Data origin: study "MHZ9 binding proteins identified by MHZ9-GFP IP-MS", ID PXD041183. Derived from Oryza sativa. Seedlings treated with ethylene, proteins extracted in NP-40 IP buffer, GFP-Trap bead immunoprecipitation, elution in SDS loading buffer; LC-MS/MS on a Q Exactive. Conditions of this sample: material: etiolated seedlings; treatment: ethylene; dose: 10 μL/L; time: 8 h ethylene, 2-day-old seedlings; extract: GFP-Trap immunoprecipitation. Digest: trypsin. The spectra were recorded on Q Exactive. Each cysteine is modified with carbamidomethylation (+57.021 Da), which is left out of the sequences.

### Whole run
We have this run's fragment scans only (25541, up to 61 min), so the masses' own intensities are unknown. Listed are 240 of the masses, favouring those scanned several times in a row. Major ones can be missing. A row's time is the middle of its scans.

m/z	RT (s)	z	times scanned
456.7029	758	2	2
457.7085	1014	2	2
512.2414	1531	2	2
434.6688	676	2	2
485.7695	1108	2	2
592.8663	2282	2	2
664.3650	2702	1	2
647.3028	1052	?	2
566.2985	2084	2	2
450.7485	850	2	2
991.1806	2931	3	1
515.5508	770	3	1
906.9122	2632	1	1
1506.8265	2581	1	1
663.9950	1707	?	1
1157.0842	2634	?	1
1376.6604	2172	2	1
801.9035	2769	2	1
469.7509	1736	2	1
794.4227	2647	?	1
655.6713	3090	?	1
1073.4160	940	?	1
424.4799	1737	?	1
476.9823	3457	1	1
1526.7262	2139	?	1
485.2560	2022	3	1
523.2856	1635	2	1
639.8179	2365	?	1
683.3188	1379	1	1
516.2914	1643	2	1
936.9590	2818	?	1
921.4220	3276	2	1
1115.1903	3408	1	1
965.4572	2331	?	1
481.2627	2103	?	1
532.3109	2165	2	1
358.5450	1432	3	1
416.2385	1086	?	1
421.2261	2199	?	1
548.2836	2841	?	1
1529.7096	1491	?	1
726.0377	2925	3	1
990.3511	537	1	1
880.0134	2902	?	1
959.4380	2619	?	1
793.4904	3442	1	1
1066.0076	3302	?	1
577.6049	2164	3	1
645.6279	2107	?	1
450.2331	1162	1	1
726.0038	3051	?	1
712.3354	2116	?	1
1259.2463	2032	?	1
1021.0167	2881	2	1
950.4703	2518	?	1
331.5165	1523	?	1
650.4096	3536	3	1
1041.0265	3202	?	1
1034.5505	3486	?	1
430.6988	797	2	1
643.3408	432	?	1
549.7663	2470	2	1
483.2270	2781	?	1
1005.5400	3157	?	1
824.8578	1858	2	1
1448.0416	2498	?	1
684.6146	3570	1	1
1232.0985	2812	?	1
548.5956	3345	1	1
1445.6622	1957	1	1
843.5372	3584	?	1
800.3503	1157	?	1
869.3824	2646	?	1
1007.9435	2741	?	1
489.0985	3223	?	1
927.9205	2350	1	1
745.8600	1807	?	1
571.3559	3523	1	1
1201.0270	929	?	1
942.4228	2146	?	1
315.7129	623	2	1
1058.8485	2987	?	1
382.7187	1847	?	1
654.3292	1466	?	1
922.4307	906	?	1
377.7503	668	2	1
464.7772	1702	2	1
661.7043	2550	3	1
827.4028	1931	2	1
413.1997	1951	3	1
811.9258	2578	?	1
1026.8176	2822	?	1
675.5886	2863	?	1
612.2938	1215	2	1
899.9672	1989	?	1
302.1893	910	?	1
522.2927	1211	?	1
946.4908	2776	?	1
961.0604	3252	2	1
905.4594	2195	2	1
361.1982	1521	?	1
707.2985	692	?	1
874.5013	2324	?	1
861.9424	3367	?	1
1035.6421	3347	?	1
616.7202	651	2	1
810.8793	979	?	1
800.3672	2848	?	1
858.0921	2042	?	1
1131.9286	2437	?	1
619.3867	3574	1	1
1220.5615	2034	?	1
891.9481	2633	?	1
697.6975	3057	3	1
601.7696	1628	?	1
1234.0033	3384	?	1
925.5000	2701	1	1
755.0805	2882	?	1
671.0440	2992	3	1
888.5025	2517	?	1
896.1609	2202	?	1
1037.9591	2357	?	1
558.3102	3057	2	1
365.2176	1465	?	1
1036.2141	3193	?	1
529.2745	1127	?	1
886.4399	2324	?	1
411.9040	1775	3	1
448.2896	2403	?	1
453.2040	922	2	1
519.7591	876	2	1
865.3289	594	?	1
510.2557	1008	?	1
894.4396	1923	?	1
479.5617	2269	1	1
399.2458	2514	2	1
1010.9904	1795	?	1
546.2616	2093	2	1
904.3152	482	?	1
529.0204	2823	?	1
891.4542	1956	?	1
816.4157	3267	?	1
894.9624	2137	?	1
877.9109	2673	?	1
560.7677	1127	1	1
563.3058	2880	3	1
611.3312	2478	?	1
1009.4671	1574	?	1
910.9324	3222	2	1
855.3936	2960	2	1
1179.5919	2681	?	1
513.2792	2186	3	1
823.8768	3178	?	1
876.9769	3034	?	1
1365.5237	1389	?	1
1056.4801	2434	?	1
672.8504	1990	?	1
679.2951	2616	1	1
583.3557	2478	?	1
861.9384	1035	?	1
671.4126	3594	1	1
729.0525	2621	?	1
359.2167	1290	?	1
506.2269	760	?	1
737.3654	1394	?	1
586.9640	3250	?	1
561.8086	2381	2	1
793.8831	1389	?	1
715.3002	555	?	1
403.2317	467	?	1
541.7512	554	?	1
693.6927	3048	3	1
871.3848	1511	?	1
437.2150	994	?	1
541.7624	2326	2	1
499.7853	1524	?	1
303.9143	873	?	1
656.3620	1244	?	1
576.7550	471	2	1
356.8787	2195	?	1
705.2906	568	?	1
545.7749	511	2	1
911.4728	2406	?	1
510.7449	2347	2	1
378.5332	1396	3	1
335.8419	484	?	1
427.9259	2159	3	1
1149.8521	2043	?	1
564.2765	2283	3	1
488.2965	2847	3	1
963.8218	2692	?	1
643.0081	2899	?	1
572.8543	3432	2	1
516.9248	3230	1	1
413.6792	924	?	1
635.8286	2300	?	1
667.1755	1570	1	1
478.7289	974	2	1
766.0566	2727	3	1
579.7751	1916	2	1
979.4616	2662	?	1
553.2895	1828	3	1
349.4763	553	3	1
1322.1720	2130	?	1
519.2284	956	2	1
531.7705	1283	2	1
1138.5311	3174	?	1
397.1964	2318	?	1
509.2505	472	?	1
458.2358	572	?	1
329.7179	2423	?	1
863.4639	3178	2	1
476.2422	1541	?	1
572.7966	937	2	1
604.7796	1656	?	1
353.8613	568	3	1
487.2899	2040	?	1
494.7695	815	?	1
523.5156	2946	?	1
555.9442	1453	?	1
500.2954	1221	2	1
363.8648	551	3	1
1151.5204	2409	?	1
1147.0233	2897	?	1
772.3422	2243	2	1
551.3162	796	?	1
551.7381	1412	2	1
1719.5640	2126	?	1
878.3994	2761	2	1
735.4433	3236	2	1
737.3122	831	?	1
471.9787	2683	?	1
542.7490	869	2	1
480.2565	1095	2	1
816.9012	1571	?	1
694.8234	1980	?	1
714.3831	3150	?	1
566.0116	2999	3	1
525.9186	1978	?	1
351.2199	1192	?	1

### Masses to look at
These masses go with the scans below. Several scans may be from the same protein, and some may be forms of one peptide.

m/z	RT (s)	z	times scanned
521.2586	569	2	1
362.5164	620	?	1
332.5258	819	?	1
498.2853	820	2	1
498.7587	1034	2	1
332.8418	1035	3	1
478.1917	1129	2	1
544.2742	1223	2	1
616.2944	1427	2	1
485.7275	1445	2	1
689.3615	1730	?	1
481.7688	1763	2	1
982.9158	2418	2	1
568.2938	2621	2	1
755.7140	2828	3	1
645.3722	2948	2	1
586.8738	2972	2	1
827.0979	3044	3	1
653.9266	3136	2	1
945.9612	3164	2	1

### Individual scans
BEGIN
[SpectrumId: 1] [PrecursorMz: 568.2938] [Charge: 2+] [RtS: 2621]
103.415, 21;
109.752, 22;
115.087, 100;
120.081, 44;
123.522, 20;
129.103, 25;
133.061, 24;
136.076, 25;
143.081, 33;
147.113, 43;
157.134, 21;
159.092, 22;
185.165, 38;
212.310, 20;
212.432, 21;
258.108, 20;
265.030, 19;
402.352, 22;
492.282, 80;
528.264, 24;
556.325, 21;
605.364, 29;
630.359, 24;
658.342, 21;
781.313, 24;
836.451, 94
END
Hits:
1. AADCIIPTFK (99%)
From: Eukaryotic translation initiation factor 3 subunit M (OSJNBa0094O15.2, Q7XTB1)
Matched peaks: 147.113 -> y_1+ +K, 492.282 -> y_4+ +PTF, 605.364 -> y_5+ +I, 143.081 -> b_2+ +AA, 258.108 -> b_3+ +D, 129.103 -> y_1-H2O+, 115.087 -> a_2+, 120.081 -> imm F

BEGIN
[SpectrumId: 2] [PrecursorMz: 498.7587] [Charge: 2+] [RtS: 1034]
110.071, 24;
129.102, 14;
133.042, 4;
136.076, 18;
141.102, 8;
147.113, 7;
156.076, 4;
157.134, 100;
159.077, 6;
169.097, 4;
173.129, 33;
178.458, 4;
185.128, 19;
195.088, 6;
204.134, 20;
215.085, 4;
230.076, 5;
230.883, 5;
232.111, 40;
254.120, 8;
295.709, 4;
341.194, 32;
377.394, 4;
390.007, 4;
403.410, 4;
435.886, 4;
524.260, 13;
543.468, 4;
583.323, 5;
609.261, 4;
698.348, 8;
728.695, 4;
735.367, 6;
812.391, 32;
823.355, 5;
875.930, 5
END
Hits:
1. ALNDEIHGK (99%)
From: Annexin (Os02g0753800, Q0DXH5)
Matched peaks: 147.113 -> y_1+ +K, 204.134 -> y_2+ +G, 341.194 -> y_3+ +H, 583.323 -> y_5+ +EI, 698.348 -> y_6+ +D, 812.391 -> y_7+ +N, 185.128 -> b_2+ +AL, 129.102 -> y_1-H2O+, 157.134 -> a_2+, 195.088 -> internal HG, 230.076 -> internal ND, 110.071 -> imm H

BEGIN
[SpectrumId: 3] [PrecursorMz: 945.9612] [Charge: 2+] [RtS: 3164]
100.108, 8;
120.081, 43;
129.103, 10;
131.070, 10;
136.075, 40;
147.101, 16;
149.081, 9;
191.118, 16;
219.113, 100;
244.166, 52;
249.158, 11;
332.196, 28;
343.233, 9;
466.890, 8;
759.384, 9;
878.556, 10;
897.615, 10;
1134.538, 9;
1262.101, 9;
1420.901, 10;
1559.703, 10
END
Hits:
1. FAIYDFDFLTAEDVPK (90%)
From: Actin-depolymerizing factor 4 (ADF4, Q84TB3)
Matched peaks: 244.166 -> y_2+ +PK, 343.233 -> y_3+ +V, 759.384 -> y_7+, 1559.703 -> y_13+, 219.113 -> b_2+ +FA, 332.196 -> b_3+ +I, 129.103 -> y_1-H2O+, 191.118 -> a_2+, 120.081 -> imm F, 136.075 -> imm Y

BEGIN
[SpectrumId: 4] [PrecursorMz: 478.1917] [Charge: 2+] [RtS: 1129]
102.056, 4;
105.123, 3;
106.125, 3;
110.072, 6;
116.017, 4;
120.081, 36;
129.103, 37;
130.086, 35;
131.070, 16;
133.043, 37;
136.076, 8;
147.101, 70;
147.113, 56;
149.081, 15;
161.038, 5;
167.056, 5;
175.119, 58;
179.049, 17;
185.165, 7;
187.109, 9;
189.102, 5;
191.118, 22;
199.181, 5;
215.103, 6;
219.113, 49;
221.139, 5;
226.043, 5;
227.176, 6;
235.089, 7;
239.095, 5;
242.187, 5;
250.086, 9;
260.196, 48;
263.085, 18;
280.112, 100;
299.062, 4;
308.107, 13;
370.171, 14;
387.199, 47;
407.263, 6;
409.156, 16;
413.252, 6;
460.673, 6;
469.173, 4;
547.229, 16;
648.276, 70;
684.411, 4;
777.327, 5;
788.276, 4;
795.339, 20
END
Hits:
1. CFTCPDR (98%)
From: Annexin (Os02g0753800, Q0DXH5)
Matched peaks: 175.119 -> y_1+ +R, 387.199 -> y_3+ +PD, 547.229 -> y_4+ +C, 648.276 -> y_5+ +T, 795.339 -> y_6+ +F, 308.107 -> b_2+ +CF, 409.156 -> b_3+ +T, 370.171 -> y_3-NH3+, 777.327 -> y_6-H2O+, 133.043 -> a_1+, 280.112 -> a_2+, 120.081 -> imm F

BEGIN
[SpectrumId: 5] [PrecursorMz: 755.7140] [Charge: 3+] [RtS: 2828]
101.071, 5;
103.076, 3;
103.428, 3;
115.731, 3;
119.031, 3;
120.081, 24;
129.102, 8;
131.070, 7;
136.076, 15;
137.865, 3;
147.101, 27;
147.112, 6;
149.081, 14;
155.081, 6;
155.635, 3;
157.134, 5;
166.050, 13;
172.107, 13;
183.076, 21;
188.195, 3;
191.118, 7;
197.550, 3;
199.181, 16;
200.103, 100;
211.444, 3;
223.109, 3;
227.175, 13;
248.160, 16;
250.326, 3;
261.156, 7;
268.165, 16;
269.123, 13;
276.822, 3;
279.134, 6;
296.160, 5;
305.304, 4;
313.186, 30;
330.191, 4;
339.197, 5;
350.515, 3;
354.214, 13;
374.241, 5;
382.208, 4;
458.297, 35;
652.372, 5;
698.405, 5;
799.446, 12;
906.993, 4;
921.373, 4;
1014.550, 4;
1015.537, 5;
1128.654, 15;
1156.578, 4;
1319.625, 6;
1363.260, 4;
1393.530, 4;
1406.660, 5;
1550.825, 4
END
Hits:
1. AQLLATFNSYNDQFGHPITK (99%)
From: Annexin (Os02g0753800, Q0DXH5)
Matched peaks: 147.112 -> y_1+ +K, 248.160 -> y_2+ +T, 458.297 -> y_4+ +PI, 652.372 -> y_6+ +GH, 799.446 -> y_7+ +F, 1156.578 -> y_10+ +NDQ, 1319.625 -> y_11+ +Y, 1406.660 -> y_12+ +S, 200.103 -> b_2+ +AQ, 313.186 -> b_3+ +L, 129.102 -> y_1-H2O+, 183.076 -> b_2-NH3+, 296.160 -> b_3-NH3+, 172.107 -> a_2+, 199.181 -> internal LL-CO, 227.175 -> internal LL, 101.071 -> imm Q, 120.081 -> imm F, 136.076 -> imm Y

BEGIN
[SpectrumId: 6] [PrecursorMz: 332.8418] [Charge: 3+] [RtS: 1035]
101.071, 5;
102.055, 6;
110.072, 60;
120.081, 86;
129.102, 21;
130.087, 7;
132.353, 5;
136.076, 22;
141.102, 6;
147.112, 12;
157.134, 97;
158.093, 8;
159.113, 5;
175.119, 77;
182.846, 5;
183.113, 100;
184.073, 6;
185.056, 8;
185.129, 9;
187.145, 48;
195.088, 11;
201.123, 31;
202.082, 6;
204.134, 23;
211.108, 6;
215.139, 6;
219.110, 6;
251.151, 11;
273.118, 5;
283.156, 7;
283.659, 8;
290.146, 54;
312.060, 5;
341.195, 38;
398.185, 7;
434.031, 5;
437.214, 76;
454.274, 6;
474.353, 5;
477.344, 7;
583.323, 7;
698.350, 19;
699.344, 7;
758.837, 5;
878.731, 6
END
The same neutral mass as scan 2, at another charge and at about the same time. The peaks in common include scan 2's b_2+, y_1+, y_2+, y_3+, y_5+ and y_6+.
Hits:
1. ALNDEIHGK (99%)
From: Annexin (Os02g0753800, Q0DXH5)
Matched peaks: 147.112 -> y_1+ +K, 204.134 -> y_2+ +G, 341.195 -> y_3+ +H, 454.274 -> y_4+ +I, 583.323 -> y_5+ +E, 698.350 -> y_6+ +D, 185.129 -> b_2+ +AL, 129.102 -> y_1-H2O+, 130.087 -> y_1-NH3+, 283.156 -> y_5-H2O++, 398.185 -> y_7-NH3++, 157.134 -> a_2+, 437.214 -> internal EIHG, 102.055 -> imm E, 110.072 -> imm H

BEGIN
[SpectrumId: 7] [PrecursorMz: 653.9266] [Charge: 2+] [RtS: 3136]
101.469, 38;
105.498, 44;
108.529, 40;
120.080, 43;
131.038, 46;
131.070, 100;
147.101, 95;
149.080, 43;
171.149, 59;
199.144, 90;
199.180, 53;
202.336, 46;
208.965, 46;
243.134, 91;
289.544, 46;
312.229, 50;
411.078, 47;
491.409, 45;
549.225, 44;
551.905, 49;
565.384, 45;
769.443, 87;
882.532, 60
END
Hits:
1. VVLLIDVPIIGR (90%)
From: Water stress and hypersensitive response domain-containing protein (OsJ_13328, A3APM5)
Matched peaks: 769.443 -> y_7+, 882.532 -> y_8+ +I, 199.144 -> b_2+ +VV, 312.229 -> b_3+ +L, 171.149 -> a_2+

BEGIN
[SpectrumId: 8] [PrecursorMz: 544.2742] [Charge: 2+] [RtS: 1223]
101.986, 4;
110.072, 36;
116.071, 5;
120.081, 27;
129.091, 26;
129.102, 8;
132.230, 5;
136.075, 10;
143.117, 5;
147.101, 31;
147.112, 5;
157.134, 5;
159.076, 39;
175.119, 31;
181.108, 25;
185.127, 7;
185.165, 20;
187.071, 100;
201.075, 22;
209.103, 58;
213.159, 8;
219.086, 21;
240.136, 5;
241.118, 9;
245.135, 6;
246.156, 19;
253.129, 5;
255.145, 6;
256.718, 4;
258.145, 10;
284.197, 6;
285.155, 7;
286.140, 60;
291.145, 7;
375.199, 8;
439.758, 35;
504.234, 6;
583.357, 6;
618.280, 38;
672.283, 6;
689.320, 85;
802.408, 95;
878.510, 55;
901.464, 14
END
Hits:
1. DAVLANEEAR (99%)
From: Annexin (Os02g0753800, Q0DXH5)
Matched peaks: 175.119 -> y_1+ +R, 246.156 -> y_2+ +A, 375.199 -> y_3+ +E, 504.234 -> y_4+ +E, 618.280 -> y_5+ +N, 689.320 -> y_6+ +A, 802.408 -> y_7+ +L, 901.464 -> y_8+ +V, 187.071 -> b_2+ +DA, 286.140 -> b_3+ +V, 159.076 -> a_2+, 258.145 -> a_3+, 157.134 -> internal LA-CO, 185.127 -> internal LA, 185.165 -> internal VL-CO, 213.159 -> internal VL, 284.197 -> internal AVL

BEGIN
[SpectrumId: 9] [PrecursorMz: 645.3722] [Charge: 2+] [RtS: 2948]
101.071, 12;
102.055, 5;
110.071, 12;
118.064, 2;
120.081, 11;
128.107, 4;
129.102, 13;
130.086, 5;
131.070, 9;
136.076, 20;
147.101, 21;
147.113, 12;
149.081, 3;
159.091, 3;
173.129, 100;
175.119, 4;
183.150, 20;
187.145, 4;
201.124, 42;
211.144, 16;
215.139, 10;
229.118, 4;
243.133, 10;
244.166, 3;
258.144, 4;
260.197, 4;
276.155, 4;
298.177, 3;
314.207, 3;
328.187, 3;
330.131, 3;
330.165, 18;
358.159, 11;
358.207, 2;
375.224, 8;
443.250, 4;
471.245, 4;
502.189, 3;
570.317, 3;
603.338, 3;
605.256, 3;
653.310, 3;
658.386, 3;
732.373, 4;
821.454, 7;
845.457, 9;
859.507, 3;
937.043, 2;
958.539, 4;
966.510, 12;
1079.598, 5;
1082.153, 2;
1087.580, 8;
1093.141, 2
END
Hits:
1. IPISLIYDDIK (99%)
From: Water stress and hypersensitive response domain-containing protein (OsJ_13328, A3APM5)
Matched peaks: 147.113 -> y_1+ +K, 260.197 -> y_2+ +I, 375.224 -> y_3+ +D, 653.310 -> y_5+ +YD, 966.510 -> y_8+ +SLI, 1079.598 -> y_9+ +I, 211.144 -> b_2+ +IP, 129.102 -> y_1-H2O+, 130.086 -> y_1-NH3+, 183.150 -> a_2+, 298.177 -> internal PIS, 314.207 -> internal ISL, 136.076 -> imm Y

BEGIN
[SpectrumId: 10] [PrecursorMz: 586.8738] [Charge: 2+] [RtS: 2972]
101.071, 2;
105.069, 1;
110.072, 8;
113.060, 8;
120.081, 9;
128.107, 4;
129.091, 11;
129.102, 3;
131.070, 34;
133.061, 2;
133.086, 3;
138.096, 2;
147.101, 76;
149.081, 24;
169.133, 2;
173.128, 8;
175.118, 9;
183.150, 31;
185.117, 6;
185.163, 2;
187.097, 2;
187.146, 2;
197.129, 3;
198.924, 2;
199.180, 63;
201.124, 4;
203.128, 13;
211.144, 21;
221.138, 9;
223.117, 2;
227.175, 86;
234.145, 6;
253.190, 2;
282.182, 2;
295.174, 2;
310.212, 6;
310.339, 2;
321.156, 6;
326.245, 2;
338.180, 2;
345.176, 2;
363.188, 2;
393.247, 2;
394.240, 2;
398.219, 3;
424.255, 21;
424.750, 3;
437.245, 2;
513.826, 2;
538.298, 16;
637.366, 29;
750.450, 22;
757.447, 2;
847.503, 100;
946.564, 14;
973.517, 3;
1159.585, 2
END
Hits:
1. LLVPLVTVYR (99%)
From: Annexin (Os02g0753800, Q0DXH5)
Matched peaks: 175.118 -> y_1+ +R, 338.180 -> y_2+ +Y, 437.245 -> y_3+ +V, 538.298 -> y_4+ +T, 637.366 -> y_5+ +V, 750.450 -> y_6+ +L, 847.503 -> y_7+ +P, 424.255 -> y_7++, 946.564 -> y_8+ +V, 227.175 -> b_2+ +LL, 326.245 -> b_3+ +V, 321.156 -> y_2-NH3+, 199.180 -> a_2+, 169.133 -> internal VP-CO, 173.128 -> internal VT-CO, 183.150 -> internal PL-CO, 197.129 -> internal VP, 201.124 -> internal VT, 211.144 -> internal PL, 310.212 -> internal LVP

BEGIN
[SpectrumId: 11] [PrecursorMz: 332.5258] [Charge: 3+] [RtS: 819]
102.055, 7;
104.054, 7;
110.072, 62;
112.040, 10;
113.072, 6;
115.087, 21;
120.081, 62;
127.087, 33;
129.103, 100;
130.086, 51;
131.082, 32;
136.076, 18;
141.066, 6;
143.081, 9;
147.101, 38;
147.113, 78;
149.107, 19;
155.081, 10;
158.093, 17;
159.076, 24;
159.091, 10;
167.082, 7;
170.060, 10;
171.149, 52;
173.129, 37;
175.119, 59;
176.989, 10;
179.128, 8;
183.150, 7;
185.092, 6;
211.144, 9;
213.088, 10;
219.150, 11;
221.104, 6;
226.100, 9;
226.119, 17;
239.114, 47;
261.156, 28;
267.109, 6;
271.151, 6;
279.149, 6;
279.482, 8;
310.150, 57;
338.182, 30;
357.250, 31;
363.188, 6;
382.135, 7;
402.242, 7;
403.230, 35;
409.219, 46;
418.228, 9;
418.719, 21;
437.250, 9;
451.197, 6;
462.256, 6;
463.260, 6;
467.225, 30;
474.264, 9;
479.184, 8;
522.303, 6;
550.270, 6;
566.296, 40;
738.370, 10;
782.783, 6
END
Hits:
1. THAVLAAANK (99%)
From: Proteasome subunit alpha type-1 (PAF1, P52428)
Matched peaks: 147.113 -> y_1+ +K, 261.156 -> y_2+ +N, 131.082 -> y_2++, 403.230 -> y_4+ +AA, 474.264 -> y_5+ +A, 239.114 -> b_2+ +TH, 310.150 -> b_3+ +A, 409.219 -> b_4+ +V, 522.303 -> b_5+ +L, 129.103 -> y_1-H2O+, 130.086 -> y_1-NH3+, 221.104 -> b_2-H2O+, 110.072 -> imm H

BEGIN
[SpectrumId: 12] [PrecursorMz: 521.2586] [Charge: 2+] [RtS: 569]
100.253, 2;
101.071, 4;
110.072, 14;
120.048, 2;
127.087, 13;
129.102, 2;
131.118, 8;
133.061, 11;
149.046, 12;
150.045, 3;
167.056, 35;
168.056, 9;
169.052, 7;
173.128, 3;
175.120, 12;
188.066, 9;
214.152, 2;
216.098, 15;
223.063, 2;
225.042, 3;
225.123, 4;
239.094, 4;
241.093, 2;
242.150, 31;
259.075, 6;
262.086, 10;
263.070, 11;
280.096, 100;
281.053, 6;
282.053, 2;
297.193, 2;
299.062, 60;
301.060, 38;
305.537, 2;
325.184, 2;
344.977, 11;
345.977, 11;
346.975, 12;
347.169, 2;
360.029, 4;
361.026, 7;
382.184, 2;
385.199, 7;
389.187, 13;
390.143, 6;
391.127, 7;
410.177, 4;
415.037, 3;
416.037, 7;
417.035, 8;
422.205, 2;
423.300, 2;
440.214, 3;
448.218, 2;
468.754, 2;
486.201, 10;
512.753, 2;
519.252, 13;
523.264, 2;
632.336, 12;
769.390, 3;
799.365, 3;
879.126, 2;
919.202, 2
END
Hits:
1. SGQHLATGDR (90%)
From: Serine/threonine-protein phosphatase 2A 55 kDa regulatory subunit B (OsJ_02487, A2ZV35)
Matched peaks: 175.120 -> y_1+ +R, 347.169 -> y_3+ +GD, 448.218 -> y_4+ +T, 519.252 -> y_5+ +A, 632.336 -> y_6+ +L, 769.390 -> y_7+ +H, 385.199 -> y_7++, 410.177 -> b_4+, 523.264 -> b_5+ +L, 382.184 -> a_4+, 512.753 -> precursor-NH3++, 101.071 -> imm Q, 110.072 -> imm H

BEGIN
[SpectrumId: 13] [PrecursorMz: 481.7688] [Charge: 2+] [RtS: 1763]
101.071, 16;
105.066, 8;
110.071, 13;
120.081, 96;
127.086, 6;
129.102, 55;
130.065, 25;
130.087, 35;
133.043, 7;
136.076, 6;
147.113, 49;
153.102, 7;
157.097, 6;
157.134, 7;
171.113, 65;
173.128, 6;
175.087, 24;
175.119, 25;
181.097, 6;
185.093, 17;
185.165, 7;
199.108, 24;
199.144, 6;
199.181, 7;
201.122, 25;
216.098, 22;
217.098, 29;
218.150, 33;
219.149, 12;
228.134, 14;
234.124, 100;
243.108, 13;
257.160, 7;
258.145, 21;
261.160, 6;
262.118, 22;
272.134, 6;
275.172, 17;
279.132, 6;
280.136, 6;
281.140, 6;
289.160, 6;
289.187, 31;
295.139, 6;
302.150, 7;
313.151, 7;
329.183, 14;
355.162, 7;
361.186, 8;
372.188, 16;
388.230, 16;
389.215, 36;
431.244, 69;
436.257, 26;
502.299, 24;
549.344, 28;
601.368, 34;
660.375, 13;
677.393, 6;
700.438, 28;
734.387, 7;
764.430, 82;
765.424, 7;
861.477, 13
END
Hits:
1. TPSQLFAAK (99%)
From: Annexin (Os02g0753800, Q0DXH5)
Matched peaks: 147.113 -> y_1+ +K, 218.150 -> y_2+ +A, 289.187 -> y_3+ +A, 436.257 -> y_4+ +F, 549.344 -> y_5+ +L, 275.172 -> y_5++, 677.393 -> y_6+ +Q, 764.430 -> y_7+ +S, 861.477 -> y_8+ +P, 431.244 -> y_8++, 199.108 -> b_2+ +TP, 129.102 -> y_1-H2O+, 130.087 -> y_1-NH3+, 201.122 -> y_2-NH3+, 660.375 -> y_6-NH3+, 181.097 -> b_2-H2O+, 171.113 -> a_2+, 258.145 -> a_3+, 157.097 -> internal PS-CO, 185.093 -> internal PS, 216.098 -> internal SQ, 261.160 -> internal LF, 295.139 -> internal PSQ-H2O, 313.151 -> internal PSQ, 329.183 -> internal SQL, 101.071 -> imm Q, 120.081 -> imm F

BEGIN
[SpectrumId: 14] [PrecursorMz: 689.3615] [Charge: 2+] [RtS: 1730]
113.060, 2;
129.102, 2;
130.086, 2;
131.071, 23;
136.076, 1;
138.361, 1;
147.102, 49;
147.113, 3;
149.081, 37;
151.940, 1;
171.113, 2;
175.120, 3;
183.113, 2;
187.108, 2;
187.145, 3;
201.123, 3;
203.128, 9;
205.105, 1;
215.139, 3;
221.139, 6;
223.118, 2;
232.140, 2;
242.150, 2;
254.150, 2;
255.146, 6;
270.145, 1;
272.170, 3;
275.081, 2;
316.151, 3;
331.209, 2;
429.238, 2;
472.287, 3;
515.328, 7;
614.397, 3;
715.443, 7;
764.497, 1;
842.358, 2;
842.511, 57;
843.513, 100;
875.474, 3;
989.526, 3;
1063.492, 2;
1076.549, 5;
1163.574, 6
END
Hits:
1. LTSSNCTVAIVGR (90%)
From: Proteasome subunit alpha type-1 (PAF1, P52428)
Matched peaks: 175.120 -> y_1+ +R, 232.140 -> y_2+ +G, 331.209 -> y_3+ +V, 515.328 -> y_5+ +AI, 614.397 -> y_6+ +V, 715.443 -> y_7+ +T, 875.474 -> y_8+ +C, 989.526 -> y_9+ +N, 1076.549 -> y_10+ +S, 1163.574 -> y_11+ +S, 215.139 -> b_2+ +LT, 429.238 -> y_8-H2O++, 187.145 -> a_2+

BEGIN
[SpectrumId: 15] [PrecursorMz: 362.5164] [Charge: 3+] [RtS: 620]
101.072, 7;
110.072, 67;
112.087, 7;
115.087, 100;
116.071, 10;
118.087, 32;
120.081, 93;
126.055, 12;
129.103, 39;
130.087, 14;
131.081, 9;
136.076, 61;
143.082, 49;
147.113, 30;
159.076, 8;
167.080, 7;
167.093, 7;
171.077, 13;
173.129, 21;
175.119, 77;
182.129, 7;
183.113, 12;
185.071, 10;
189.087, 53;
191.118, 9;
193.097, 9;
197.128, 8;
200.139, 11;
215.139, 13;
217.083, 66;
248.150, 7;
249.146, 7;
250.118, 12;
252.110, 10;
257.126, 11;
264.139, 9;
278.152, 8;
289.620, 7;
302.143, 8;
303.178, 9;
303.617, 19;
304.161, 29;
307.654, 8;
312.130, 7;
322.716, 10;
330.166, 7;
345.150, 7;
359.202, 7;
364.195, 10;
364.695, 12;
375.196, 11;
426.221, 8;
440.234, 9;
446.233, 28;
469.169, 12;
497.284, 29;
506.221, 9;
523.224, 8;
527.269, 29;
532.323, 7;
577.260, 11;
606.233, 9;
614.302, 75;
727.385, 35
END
Hits:
1. AASELSSHQR (99%)
From: Proteasome subunit alpha type-1 (PAF1, P52428)
Matched peaks: 175.119 -> y_1+ +R, 303.178 -> y_2+ +Q, 440.234 -> y_3+ +H, 527.269 -> y_4+ +S, 264.139 -> y_4++, 614.302 -> y_5+ +S, 307.654 -> y_5++, 727.385 -> y_6+ +L, 364.195 -> y_6++, 143.082 -> b_2+ +AA, 115.087 -> a_2+, 312.130 -> internal SSH, 330.166 -> internal SEL, 101.072 -> imm Q, 110.072 -> imm H, 112.087 -> imm R-NH3

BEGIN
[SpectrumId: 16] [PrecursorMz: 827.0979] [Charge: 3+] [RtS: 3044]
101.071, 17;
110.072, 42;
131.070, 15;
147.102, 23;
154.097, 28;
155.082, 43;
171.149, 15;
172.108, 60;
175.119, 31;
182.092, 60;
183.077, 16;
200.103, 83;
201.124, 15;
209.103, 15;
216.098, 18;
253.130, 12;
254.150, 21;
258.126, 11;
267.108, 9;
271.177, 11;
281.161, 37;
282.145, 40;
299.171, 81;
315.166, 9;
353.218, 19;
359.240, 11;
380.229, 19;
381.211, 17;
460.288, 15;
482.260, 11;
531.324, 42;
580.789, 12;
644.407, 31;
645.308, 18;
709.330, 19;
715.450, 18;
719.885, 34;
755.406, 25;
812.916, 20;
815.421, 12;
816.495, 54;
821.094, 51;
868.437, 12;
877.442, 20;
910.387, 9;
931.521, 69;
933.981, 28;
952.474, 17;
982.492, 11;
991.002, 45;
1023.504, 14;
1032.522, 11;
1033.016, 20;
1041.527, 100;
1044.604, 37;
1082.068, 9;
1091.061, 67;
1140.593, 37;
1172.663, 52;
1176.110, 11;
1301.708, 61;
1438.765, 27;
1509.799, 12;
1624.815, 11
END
Hits:
1. AADQEQLLTALREQPDPDTVLR (40%)
2. another sequence or form (60%)
From: Os11g0133200 protein (Os11g0133200, Q0IUV2), if the peptide is right
Matched peaks: 175.119 -> y_1+ +R, 815.421 -> y_7+, 1438.765 -> y_12+, 719.885 -> y_12++, 1509.799 -> y_13+ +A, 755.406 -> y_13++, 1041.527 -> b_10+, 271.177 -> y_2-NH3+, 952.474 -> b_9-H2O+, 1023.504 -> b_10-H2O+, 821.094 -> precursor-H2O+++, 101.071 -> imm Q

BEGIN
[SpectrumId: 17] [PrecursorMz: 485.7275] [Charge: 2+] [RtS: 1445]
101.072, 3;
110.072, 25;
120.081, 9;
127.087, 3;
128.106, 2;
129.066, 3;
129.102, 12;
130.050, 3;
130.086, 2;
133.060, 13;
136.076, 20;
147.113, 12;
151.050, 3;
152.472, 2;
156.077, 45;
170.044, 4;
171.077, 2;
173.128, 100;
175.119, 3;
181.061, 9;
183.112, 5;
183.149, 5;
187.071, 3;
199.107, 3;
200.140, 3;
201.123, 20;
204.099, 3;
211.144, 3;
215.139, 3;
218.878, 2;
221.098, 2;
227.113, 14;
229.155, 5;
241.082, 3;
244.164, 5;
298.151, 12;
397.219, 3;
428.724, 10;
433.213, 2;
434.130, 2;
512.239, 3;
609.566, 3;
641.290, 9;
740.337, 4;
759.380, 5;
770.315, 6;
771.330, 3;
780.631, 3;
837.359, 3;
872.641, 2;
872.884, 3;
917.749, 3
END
Hits:
1. SLEEDVAAH (99%)
From: Annexin (Os02g0753800, Q0DXH5)
Matched peaks: 156.077 -> y_1+ +H, 227.113 -> y_2+ +A, 298.151 -> y_3+ +A, 397.219 -> y_4+ +V, 641.290 -> y_6+ +ED, 201.123 -> b_2+ +SL, 183.112 -> b_2-H2O+, 173.128 -> a_2+, 110.072 -> imm H

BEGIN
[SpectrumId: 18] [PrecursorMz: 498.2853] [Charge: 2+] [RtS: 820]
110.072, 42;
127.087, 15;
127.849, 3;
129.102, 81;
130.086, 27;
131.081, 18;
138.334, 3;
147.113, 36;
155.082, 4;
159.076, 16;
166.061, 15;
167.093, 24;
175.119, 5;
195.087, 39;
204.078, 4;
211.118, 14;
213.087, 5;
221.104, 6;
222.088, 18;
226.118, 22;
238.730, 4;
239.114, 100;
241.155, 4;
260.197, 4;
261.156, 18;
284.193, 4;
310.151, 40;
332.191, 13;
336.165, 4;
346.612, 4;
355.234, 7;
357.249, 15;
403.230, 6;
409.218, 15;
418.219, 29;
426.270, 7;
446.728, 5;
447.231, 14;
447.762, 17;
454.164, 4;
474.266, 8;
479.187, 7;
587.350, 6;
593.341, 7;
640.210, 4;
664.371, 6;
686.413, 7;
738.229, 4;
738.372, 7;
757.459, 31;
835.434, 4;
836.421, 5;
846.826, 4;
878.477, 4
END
The same neutral mass as scan 11, at another charge and at about the same time. Shared peaks include scan 11's b_2+, b_3+, b_4+, y_1+, y_2+, y_4+ and y_5+.
Hits:
1. THAVLAAANK (99%)
From: Proteasome subunit alpha type-1 (PAF1, P52428)
Matched peaks: 147.113 -> y_1+ +K, 261.156 -> y_2+ +N, 332.191 -> y_3+ +A, 403.230 -> y_4+ +A, 474.266 -> y_5+ +A, 587.350 -> y_6+ +L, 686.413 -> y_7+ +V, 757.459 -> y_8+ +A, 447.762 -> y_9++ +H, 239.114 -> b_2+ +TH, 310.151 -> b_3+ +A, 409.218 -> b_4+ +V, 593.341 -> b_6+ +LA, 664.371 -> b_7+ +A, 129.102 -> y_1-H2O+, 130.086 -> y_1-NH3+, 221.104 -> b_2-H2O+, 211.118 -> a_2+, 355.234 -> internal AVLA, 110.072 -> imm H

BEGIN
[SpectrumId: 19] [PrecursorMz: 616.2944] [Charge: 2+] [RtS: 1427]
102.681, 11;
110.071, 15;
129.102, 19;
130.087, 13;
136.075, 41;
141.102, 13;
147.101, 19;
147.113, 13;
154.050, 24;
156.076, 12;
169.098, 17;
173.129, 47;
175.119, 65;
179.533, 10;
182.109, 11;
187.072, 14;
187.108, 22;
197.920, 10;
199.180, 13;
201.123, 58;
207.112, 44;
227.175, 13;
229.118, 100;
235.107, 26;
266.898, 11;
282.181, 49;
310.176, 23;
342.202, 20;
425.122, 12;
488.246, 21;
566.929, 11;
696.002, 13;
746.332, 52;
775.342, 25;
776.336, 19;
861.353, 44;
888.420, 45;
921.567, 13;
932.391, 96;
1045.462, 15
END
Hits:
1. VSIADEETPDR (99%)
From: Monothiol glutaredoxin-S12, chloroplastic (GRXS12, Q2QX01)
Matched peaks: 175.119 -> y_1+ +R, 488.246 -> y_4+ +TPD, 746.332 -> y_6+ +EE, 861.353 -> y_7+ +D, 932.391 -> y_8+ +A, 187.108 -> b_2+ +VS, 169.098 -> b_2-H2O+, 282.181 -> b_3-H2O+

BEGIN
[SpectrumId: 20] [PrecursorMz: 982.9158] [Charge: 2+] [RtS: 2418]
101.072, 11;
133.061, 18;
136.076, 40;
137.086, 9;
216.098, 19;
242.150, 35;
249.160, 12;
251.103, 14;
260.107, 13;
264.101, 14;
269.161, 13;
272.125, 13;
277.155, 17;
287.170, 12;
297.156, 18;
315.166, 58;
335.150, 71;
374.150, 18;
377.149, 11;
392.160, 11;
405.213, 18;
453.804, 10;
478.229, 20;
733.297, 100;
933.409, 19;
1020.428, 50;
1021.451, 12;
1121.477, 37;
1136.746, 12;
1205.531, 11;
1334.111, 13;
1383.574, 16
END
Hits:
1. TTSYEDFTSSLPEGDCR (90%)
From: Actin-depolymerizing factor 4 (ADF4, Q84TB3)
Matched peaks: 335.150 -> y_2+ +CR, 733.297 -> y_6+, 933.409 -> y_8+ +SL, 1020.428 -> y_9+ +S, 1121.477 -> y_10+ +T, 1383.574 -> y_12+ +DF, 272.125 -> b_3-H2O+, 251.103 -> internal SY, 136.076 -> imm Y

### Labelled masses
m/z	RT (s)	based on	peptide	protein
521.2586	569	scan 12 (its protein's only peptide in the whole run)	SGQHLATGDR	Serine/threonine-protein phosphatase 2A 55 kDa regulatory subunit B (A2ZV35) (rests on one peptide)
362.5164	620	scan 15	AASELSSHQR	PAF1
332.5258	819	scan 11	THAVLAAANK	PAF1
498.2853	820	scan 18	THAVLAAANK	PAF1
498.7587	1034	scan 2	ALNDEIHGK	Annexin (Q0DXH5)
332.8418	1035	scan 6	ALNDEIHGK	Annexin (Q0DXH5)
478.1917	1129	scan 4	CFTCPDR	Annexin (Q0DXH5)
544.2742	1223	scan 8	DAVLANEEAR	Annexin (Q0DXH5)
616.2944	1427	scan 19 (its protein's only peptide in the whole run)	VSIADEETPDR	GRXS12 (rests on one peptide)
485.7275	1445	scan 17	SLEEDVAAH	Annexin (Q0DXH5)
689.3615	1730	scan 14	LTSSNCTVAIVGR	PAF1
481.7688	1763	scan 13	TPSQLFAAK	Annexin (Q0DXH5)
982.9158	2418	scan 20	TTSYEDFTSSLPEGDCR	ADF4
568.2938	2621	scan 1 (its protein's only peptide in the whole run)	AADCIIPTFK	Eukaryotic translation initiation factor 3 subunit M (Q7XTB1) (rests on one peptide)
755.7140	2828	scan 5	AQLLATFNSYNDQFGHPITK	Annexin (Q0DXH5)
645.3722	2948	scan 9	IPISLIYDDIK	Water stress and hypersensitive response domain-containing protein (A3APM5)
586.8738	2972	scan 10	LLVPLVTVYR	Annexin (Q0DXH5)
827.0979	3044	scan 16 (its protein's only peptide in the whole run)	AADQEQLLTALREQPDPDTVLR (only a guess)	Os11g0133200 protein (Q0IUV2), if the peptide is right (rests on one peptide)
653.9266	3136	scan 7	VVLLIDVPIIGR	Water stress and hypersensitive response domain-containing protein (A3APM5)
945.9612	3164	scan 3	FAIYDFDFLTAEDVPK	ADF4

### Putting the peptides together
- Scans 2, 4, 5, 6, 8, 10, 13 and 17: 7 peptides of Annexin (Os02g0753800, Q0DXH5). These scans cover residues 64-72, 88-97, 114-122, 132-140, 148-157, 199-218 and 238-244 of its 314 residues.
- Scans 3 and 20: 2 peptides of Actin-depolymerizing factor 4 (ADF4, Q84TB3). These scans cover residues 50-82 of its 139 residues.
- Scans 7 and 9: 2 peptides of Water stress and hypersensitive response domain-containing protein (OsJ_13328, A3APM5). These scans cover residues 128-138 and 156-167 of its 371 residues.
- Scans 11, 14, 15 and 18: 3 peptides of Proteasome subunit alpha type-1 (PAF1, P52428). These scans cover residues 42-61 and 204-216 of its 270 residues.